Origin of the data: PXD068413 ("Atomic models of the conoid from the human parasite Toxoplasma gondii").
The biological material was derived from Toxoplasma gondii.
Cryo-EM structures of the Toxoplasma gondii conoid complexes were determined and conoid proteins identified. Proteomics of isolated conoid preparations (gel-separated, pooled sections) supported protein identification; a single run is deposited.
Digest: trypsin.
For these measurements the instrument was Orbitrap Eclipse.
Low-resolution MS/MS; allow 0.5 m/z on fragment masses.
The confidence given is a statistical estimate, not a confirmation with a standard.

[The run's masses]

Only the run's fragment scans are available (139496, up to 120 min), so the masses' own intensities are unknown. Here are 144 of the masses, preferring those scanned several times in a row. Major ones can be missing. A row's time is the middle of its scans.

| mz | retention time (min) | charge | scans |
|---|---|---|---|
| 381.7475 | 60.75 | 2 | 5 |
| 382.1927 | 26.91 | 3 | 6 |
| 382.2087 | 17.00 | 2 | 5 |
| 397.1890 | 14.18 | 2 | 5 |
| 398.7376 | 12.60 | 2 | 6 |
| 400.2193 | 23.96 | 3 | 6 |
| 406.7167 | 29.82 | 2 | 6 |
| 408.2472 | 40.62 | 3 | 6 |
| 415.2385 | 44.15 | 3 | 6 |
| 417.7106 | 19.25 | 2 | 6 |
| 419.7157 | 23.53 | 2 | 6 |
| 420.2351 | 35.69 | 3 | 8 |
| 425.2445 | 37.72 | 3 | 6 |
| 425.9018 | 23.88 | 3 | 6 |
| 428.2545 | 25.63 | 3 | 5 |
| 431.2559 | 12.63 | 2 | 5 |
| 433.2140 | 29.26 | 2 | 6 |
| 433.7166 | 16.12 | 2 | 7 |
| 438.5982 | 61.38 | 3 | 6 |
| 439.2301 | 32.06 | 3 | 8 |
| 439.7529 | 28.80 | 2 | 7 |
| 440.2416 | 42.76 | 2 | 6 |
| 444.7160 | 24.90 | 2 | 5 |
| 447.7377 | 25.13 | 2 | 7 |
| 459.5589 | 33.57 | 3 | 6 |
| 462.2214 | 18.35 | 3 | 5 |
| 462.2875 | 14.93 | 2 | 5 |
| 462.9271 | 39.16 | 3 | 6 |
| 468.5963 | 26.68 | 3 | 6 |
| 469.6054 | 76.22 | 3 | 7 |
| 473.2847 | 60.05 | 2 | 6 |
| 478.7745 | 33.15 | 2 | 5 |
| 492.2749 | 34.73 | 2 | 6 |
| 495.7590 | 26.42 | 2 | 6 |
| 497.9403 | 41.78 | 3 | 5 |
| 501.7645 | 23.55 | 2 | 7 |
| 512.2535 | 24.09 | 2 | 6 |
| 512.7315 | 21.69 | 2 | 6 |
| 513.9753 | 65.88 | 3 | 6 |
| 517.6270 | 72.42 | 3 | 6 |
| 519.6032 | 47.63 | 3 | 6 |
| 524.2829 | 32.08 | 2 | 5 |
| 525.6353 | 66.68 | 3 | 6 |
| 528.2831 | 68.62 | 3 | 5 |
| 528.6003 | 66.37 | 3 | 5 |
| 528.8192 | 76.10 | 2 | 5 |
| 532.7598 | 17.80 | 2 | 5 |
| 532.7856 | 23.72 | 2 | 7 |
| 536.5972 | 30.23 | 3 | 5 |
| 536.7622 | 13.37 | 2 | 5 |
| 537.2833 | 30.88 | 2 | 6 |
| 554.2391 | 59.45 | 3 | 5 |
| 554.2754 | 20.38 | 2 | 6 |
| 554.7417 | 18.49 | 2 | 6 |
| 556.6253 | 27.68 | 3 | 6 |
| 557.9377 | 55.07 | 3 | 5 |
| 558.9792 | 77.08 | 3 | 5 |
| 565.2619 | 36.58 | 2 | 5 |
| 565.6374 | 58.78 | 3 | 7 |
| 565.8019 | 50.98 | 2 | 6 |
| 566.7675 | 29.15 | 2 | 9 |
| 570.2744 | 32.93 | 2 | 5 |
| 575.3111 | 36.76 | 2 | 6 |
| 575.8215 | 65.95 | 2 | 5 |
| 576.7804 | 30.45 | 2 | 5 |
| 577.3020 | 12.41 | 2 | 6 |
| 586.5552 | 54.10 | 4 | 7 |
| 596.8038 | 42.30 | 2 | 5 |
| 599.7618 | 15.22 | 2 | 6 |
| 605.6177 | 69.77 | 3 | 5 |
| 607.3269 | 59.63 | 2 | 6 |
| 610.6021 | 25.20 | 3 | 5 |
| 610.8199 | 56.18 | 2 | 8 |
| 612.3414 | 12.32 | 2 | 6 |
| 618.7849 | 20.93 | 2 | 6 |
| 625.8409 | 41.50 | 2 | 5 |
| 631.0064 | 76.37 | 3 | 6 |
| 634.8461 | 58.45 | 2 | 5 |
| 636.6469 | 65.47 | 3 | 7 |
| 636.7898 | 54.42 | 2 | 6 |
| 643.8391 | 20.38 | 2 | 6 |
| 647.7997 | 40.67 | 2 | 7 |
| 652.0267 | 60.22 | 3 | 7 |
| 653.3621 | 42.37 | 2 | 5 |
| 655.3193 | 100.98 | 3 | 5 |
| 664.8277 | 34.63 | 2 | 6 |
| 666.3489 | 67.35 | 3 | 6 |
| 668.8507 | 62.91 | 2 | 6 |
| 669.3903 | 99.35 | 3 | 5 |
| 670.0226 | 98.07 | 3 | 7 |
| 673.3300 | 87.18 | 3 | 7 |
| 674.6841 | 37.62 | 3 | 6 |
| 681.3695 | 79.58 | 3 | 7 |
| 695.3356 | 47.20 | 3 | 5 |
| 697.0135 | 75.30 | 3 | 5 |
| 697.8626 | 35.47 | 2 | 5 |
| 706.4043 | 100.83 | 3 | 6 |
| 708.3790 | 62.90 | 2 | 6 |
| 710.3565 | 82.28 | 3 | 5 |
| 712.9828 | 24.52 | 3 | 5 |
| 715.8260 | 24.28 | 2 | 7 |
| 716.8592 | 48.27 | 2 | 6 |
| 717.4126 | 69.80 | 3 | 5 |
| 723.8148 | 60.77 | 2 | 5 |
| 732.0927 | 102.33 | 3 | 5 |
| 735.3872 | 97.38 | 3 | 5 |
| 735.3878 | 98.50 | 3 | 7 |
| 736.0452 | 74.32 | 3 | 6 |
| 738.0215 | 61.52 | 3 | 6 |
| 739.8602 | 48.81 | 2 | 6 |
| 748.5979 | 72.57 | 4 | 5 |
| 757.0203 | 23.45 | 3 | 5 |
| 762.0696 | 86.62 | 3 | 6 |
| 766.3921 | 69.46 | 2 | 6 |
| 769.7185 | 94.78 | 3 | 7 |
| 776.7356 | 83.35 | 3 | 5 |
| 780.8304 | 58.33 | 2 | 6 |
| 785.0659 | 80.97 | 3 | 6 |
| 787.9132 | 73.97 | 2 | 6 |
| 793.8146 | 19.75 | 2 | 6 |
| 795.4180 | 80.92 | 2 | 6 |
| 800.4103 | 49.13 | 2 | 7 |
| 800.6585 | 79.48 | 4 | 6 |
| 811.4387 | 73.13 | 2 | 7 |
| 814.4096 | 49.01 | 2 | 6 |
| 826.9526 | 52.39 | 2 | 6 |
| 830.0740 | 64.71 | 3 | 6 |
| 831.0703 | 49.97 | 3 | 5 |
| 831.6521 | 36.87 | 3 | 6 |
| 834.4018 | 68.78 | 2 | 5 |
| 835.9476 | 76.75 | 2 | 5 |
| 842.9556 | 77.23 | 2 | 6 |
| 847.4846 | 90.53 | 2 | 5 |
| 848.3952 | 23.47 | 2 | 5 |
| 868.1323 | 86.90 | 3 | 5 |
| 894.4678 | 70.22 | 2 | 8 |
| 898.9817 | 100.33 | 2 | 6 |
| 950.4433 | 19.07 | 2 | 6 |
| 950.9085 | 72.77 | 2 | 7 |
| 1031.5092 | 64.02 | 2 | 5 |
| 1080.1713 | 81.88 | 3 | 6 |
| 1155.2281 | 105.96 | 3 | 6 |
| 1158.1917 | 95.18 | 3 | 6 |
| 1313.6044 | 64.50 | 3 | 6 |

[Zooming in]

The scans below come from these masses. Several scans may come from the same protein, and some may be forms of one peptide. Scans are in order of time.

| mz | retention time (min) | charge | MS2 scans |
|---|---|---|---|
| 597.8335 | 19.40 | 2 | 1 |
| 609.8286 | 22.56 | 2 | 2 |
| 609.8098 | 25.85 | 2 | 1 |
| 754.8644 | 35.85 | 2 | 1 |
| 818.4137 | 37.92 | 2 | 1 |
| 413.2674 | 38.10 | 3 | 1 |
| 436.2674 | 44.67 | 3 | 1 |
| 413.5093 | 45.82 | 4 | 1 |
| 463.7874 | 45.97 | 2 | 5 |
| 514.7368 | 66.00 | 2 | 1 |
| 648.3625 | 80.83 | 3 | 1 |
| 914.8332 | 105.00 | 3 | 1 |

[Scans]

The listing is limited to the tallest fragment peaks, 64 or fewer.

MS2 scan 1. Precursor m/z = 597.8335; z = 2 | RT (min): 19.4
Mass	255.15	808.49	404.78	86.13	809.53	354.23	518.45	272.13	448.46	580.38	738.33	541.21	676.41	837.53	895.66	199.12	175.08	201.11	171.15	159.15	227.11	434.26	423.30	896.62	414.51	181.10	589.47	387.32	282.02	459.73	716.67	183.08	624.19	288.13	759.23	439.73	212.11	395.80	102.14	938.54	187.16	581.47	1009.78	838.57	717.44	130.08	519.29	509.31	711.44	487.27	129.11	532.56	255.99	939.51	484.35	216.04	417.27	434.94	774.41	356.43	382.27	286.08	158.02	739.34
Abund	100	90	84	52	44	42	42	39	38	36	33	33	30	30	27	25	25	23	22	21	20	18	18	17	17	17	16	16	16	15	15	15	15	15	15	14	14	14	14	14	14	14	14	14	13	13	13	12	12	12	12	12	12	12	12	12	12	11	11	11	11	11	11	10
Putative peptide: VSISPGLHQTR (almost certain, 99%)
Fragment assignments: [(86.13, "imm. L/I"), (158.02, "y1-NH3+"), (159.15, "a2+"), (175.08, "y1+"), (187.16, "b2+"), (272.13, "a3+"), (282.02, "b3-H2O+"), (356.43, "y6++"), (387.32, "b4+"), (404.78, "y7++"), (448.46, "y8++"), (484.35, "b5+"), (541.21, "y4+ or b6+"), (711.44, "y6+"), (808.49, "y7+"), (809.53, "y7+ M+1")]

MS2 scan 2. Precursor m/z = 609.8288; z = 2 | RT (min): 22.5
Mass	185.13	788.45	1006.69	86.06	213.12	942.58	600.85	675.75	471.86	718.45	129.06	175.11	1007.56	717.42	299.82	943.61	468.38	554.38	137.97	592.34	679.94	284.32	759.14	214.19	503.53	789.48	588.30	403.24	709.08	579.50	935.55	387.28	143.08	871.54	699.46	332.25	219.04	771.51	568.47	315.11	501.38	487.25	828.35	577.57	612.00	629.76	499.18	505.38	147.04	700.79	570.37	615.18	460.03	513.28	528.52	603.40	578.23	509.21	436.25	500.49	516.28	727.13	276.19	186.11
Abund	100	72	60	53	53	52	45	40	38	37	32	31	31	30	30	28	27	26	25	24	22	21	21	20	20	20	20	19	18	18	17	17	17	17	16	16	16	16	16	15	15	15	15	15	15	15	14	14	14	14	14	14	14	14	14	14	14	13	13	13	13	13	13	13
Putative peptide: IVAM(ox)ANSLANAK (almost certain, 99%)
Fragment assignments: [(129.06, "y1-H2O+"), (147.04, "y1+"), (185.13, "a2+"), (213.12, "b2+"), (284.32, "b3+"), (315.11, "y3-NH3+"), (332.25, "y3+"), (403.24, "y4+"), (468.38, "y9++"), (516.28, "y5+"), (600.85, "parent-H2O++"), (603.40, "y6+"), (717.42, "y7+"), (788.45, "y8+"), (789.48, "y8+ M+1"), (935.55, "y9+"), (1006.69, "y10+"), (1007.56, "y10+ M+1")]

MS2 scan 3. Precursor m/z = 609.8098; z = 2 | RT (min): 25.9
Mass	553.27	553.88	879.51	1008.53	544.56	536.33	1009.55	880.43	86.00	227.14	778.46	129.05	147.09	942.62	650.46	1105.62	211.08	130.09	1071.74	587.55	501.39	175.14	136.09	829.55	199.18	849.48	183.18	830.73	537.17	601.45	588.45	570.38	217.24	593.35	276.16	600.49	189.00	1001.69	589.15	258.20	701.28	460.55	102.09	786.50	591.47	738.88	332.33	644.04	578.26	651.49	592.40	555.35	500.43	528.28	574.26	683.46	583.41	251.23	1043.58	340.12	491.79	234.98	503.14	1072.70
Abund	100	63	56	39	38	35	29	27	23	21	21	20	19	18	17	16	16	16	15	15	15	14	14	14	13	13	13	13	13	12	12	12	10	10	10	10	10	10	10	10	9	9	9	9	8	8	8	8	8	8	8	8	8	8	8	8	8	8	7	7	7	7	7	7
Putative peptide: LPETQNPYTR (almost certain, 99%)
Fragment assignments: [(136.09, "imm. Y"), (175.14, "y1+"), (183.18, "a2+"), (211.08, "b2+"), (258.20, "y2-H2O+"), (276.16, "y2+"), (340.12, "b3+"), (536.33, "y4+"), (537.17, "y4+ M+1"), (544.56, "y9-H2O++"), (553.27, "y9++"), (650.46, "y5+"), (651.49, "y5+ M+1"), (683.46, "b6+"), (778.46, "y6+"), (879.51, "y7+"), (880.43, "y7+ M+1"), (1008.53, "y8+"), (1009.55, "y8+ M+1"), (1105.62, "y9+")]

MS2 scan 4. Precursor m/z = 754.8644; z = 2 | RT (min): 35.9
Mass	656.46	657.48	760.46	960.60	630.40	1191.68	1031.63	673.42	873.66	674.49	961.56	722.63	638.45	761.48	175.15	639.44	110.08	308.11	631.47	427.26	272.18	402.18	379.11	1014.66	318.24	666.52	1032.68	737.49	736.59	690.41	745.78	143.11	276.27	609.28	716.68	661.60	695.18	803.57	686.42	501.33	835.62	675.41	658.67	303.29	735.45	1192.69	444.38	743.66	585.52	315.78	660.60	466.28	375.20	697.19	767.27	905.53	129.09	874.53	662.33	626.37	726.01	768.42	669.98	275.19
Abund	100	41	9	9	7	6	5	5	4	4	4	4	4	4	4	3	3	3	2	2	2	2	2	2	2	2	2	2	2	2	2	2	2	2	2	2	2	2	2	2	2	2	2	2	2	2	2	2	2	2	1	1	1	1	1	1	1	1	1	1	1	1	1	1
Putative peptide: AVM(ox)C(cam)ASLSGDVVQR (almost certain, 99%)
Fragment assignments: [(143.11, "a2+"), (175.15, "y1+"), (303.29, "y2+"), (318.24, "b3+"), (402.18, "y3+"), (656.46, "y6-NH3+"), (657.48, "y6-NH3+ M+1"), (673.42, "y6+"), (760.46, "y7+"), (761.48, "y7+ M+1"), (873.66, "y8+"), (874.53, "y8+ M+1"), (960.60, "y9+"), (961.56, "y9+ M+1"), (1014.66, "y10-NH3+"), (1031.63, "y10+"), (1032.68, "y10+ M+1"), (1191.68, "y11+"), (1192.69, "y11+ M+1")]

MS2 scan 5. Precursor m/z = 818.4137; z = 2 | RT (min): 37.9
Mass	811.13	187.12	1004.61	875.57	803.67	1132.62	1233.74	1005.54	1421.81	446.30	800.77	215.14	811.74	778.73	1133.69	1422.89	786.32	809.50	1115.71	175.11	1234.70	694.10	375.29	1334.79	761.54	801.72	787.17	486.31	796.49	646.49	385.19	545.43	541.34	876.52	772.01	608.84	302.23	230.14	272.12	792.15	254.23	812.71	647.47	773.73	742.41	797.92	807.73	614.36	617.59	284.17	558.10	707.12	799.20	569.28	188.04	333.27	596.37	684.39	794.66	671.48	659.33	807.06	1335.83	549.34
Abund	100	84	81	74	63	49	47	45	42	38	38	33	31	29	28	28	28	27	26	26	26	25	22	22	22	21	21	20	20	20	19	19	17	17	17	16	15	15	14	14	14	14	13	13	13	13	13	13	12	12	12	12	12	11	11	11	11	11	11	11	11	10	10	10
Putative peptide: TLSTTQENDTVASIR (almost certain, 99%)
Fragment assignments: [(175.11, "y1+"), (187.12, "a2+"), (215.14, "b2+"), (284.17, "b3-H2O+"), (302.23, "b3+"), (375.29, "y3+"), (446.30, "y4+"), (486.31, "b5-H2O+"), (545.43, "y5+"), (614.36, "b6-H2O+"), (617.59, "y11++"), (646.49, "y6+"), (761.54, "y7+"), (809.50, "parent-H2O++"), (875.57, "y8+"), (876.52, "y8+ M+1"), (1004.61, "y9+"), (1005.54, "y9+ M+1"), (1132.62, "y10+"), (1133.69, "y10+ M+1"), (1233.74, "y11+"), (1234.70, "y11+ M+1"), (1334.79, "y12+"), (1335.83, "y12+ M+1"), (1421.81, "y13+"), (1422.89, "y13+ M+1")]

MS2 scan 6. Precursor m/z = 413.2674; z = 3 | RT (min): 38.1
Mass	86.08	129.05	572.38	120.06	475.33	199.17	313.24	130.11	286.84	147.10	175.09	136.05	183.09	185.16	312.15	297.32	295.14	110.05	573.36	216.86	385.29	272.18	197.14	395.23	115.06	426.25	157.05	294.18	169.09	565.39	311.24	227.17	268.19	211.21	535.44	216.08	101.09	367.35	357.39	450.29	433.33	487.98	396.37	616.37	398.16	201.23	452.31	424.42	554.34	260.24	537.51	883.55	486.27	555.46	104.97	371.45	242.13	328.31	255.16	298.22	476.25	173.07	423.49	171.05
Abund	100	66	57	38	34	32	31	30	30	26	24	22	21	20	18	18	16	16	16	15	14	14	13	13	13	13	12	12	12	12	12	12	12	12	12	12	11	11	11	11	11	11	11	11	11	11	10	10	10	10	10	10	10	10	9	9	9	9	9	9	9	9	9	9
Putative peptide: LLKPLTPSQLK (almost certain, 99%)
Fragment assignments: [(86.08, "imm. L/I"), (129.05, "y1-H2O+"), (147.10, "y1+"), (199.17, "a2+"), (227.17, "b2+"), (260.24, "y2+"), (286.84, "y5++"), (452.31, "b4+"), (475.33, "y4+"), (476.25, "y4+ M+1"), (565.39, "b5+"), (572.38, "y5+"), (573.36, "y5+ M+1"), (883.55, "y8+")]

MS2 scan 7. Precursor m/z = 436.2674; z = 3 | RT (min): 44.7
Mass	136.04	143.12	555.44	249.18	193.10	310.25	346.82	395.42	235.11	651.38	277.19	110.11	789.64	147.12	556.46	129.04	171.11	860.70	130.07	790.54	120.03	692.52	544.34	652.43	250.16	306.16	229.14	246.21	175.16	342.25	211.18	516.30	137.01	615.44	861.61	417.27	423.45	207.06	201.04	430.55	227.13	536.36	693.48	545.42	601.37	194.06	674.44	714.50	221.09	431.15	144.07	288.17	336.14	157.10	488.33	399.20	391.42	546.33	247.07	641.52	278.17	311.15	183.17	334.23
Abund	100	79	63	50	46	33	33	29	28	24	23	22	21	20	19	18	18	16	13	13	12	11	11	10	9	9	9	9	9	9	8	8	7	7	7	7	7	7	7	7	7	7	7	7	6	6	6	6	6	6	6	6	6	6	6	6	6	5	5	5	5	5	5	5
Putative peptide: AVYIAPHPLVVK (almost certain, 99%)
Fragment assignments: [(110.11, "imm. H"), (136.04, "imm. Y"), (143.12, "a2+"), (147.12, "y1+"), (171.11, "b2+"), (229.14, "y2-NH3+"), (246.21, "y2+"), (306.16, "a3+"), (334.23, "b3+"), (346.82, "y6++"), (395.42, "y7++"), (555.44, "y5+"), (556.46, "y5+ M+1"), (615.44, "b6+"), (692.52, "y6+"), (789.64, "y7+"), (790.54, "y7+ M+1"), (860.70, "y8+"), (861.61, "y8+ M+1")]

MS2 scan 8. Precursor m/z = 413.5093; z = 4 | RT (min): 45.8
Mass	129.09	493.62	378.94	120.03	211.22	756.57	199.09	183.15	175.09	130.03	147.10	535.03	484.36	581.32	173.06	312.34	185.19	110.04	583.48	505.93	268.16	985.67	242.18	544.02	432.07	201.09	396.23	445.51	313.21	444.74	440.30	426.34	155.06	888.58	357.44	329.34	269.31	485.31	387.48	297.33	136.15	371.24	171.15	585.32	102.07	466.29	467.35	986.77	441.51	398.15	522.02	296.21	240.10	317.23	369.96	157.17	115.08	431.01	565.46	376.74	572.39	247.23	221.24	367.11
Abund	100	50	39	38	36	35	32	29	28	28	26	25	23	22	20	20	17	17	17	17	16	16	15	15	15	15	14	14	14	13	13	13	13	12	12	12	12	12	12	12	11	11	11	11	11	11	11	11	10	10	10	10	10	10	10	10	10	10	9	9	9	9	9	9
Relative to scan 6, this peptide measures about 413.23 Da heavier. Shared peaks include scan 6's b5+ and y1+. Shifted by that mass, divided by the ion's charge: that scan's y4+ to 888.58 (y8+ here), y5+ to 985.67 (y9+ here), y5++ to 493.62 (y9++ here).
Putative peptide: LLKPLTPSQLKDVAK (almost certain, 99%)
Fragment assignments: [(129.09, "y1-H2O+"), (147.10, "y1+"), (199.09, "a2+"), (201.09, "y2-NH3+"), (317.23, "y3+"), (432.07, "y4+"), (444.74, "y8++"), (493.62, "y9++"), (544.02, "y10++"), (565.46, "b5+"), (888.58, "y8+"), (985.67, "y9+"), (986.77, "y9+ M+1")]

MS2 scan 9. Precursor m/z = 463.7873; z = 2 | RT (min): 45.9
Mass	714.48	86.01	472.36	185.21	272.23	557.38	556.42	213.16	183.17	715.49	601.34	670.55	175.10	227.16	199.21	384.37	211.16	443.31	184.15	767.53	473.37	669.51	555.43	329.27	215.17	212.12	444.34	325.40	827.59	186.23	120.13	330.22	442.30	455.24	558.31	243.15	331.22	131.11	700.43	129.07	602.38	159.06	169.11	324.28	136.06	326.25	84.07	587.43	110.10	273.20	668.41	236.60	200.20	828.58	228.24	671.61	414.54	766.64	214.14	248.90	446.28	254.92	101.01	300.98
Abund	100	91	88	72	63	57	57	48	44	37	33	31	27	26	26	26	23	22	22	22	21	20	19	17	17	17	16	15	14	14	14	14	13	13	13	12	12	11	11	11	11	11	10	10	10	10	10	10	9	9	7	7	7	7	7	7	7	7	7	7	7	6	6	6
Putative peptide: VLLEPSIR (highly likely, 95%)
Fragment assignments: [(86.01, "imm. L/I"), (175.10, "y1+"), (185.21, "a2+"), (213.16, "b2+"), (236.60, "y4++"), (326.25, "b3+"), (414.54, "y7++"), (472.36, "y4+"), (473.37, "y4+ M+1"), (601.34, "y5+"), (602.38, "y5+ M+1"), (714.48, "y6+"), (715.49, "y6+ M+1"), (827.59, "y7+"), (828.58, "y7+ M+1")]

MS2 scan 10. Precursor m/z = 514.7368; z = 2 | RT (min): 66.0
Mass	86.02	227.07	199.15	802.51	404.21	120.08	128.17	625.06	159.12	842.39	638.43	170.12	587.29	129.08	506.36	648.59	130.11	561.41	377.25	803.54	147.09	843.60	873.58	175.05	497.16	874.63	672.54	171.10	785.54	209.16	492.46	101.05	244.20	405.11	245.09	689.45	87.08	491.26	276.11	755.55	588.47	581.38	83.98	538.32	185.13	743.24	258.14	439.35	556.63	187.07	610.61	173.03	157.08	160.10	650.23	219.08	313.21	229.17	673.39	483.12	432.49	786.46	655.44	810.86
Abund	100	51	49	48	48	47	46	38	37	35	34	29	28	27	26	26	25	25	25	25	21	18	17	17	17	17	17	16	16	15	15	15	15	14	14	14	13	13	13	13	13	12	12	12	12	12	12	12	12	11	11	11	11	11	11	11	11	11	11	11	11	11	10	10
Putative peptide: WGFFSPC(cam)K (almost certain, 99%)
Fragment assignments: [(120.08, "imm. F"), (147.09, "y1+"), (244.20, "b2+"), (404.21, "y3+"), (405.11, "y3+ M+1"), (491.26, "y4+"), (538.32, "b4+"), (638.43, "y5+"), (842.39, "y7+")]

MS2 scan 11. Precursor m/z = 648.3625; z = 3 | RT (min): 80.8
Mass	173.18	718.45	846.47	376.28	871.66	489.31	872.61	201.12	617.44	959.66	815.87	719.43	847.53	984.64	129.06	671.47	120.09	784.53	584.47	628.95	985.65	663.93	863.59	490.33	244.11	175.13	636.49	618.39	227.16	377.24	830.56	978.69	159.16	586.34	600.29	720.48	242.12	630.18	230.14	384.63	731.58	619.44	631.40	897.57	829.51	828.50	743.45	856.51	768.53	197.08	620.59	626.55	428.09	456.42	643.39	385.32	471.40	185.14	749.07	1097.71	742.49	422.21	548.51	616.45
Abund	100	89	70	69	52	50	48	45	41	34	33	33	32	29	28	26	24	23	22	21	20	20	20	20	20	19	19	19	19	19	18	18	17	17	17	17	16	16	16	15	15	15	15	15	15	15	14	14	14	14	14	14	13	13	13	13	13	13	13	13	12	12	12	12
Putative peptide: SLIDKWQLLQTQIGGSR (almost certain, 99%)
Fragment assignments: [(159.16, "imm. W"), (173.18, "a2+"), (175.13, "y1+"), (201.12, "b2+"), (376.28, "y4+"), (377.24, "y4+ M+1"), (471.40, "y9-H2O++ or y5-H2O+"), (489.31, "y5+"), (490.33, "y5+ M+1"), (617.44, "y6+"), (618.39, "y6+ M+1"), (663.93, "b11++"), (718.45, "y7+"), (719.43, "y7+ M+1"), (743.45, "b6+"), (784.53, "b13++"), (815.87, "y14++"), (828.50, "y8-H2O+"), (829.51, "y8-NH3+"), (846.47, "y8+"), (847.53, "y8+ M+1"), (871.66, "b7+"), (959.66, "y9+"), (984.64, "b8+"), (985.65, "b8+ M+1"), (1097.71, "b9+")]

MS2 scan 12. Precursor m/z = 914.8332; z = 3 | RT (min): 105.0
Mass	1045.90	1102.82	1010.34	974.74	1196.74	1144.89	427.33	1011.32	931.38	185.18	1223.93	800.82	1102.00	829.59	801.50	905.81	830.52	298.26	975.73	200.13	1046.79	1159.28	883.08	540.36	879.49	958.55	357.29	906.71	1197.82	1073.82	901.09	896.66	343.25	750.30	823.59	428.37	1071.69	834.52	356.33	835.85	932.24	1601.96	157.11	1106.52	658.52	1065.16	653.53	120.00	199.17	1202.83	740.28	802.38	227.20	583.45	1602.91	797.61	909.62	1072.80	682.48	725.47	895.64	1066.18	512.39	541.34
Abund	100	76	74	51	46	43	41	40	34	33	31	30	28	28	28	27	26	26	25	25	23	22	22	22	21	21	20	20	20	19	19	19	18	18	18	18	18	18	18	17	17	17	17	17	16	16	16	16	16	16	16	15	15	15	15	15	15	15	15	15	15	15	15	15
Putative peptide: ALLEILAASSEFSTLPLRPGEEGTLK (highly likely, 90%)
Fragment assignments: [(120.00, "imm. F"), (157.11, "a2+"), (185.18, "b2+"), (298.26, "b3+"), (343.25, "y3-H2O+"), (427.33, "b4+"), (512.39, "a5+"), (540.36, "b5+"), (653.53, "b6+"), (830.52, "y8+"), (931.38, "y17++"), (974.74, "y18++"), (1010.34, "y19++"), (1045.90, "y20++"), (1102.00, "y21++"), (1196.74, "y11+"), (1197.82, "y11+ M+1")]

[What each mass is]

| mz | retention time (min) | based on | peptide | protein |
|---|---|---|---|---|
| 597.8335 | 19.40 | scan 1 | VSISPGLHQTR | Uncharacterized protein (S8GA19) |
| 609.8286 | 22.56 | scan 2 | IVAM(ox)ANSLANAK | Activating signal cointegrator 1 complex subunit 3 family 1 ASCC3L1, putative (S8G5E6) |
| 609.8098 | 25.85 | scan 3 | LPETQNPYTR | Uncharacterized protein (S8GA19) |
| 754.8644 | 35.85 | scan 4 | AVM(ox)C(cam)ASLSGDVVQR | Uncharacterized protein (S8GA19) |
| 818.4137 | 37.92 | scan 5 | TLSTTQENDTVASIR | Uncharacterized protein (S8GA19) |
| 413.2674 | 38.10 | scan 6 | LLKPLTPSQLK | Activating signal cointegrator 1 complex subunit 3 family 1 ASCC3L1, putative (S8G5E6) |
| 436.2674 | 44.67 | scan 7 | AVYIAPHPLVVK | Activating signal cointegrator 1 complex subunit 3 family 1 ASCC3L1, putative (S8G5E6) |
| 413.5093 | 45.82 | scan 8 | LLKPLTPSQLKDVAK | Activating signal cointegrator 1 complex subunit 3 family 1 ASCC3L1, putative (S8G5E6) |
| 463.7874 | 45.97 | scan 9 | VLLEPSIR | Activating signal cointegrator 1 complex subunit 3 family 1 ASCC3L1, putative (S8G5E6) |
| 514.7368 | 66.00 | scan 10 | WGFFSPC(cam)K | Uncharacterized protein (S8GA19) |
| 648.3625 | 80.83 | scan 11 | SLIDKWQLLQTQIGGSR | Uncharacterized protein (S8GA19) |
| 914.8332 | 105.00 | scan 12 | ALLEILAASSEFSTLPLRPGEEGTLK | Activating signal cointegrator 1 complex subunit 3 family 1 ASCC3L1, putative (S8G5E6) |

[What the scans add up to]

- Scans 1, 3, 4, 5, 10 and 11: 6 peptides of Uncharacterized protein (TGME49_273050, S8GA19). These scans cover residues 63-70, 75-89, 164-177, 415-424 and 596-623 of its 642 residues.
- Scans 2, 6, 7, 8, 9 and 12: 6 peptides of Activating signal cointegrator 1 complex subunit 3 family 1 ASCC3L1, putative (TGME49_223390, S8G5E6). These scans cover residues 1432-1443, 1543-1554, 1907-1932, 1979-1986 and 2070-2084 of its 2207 residues.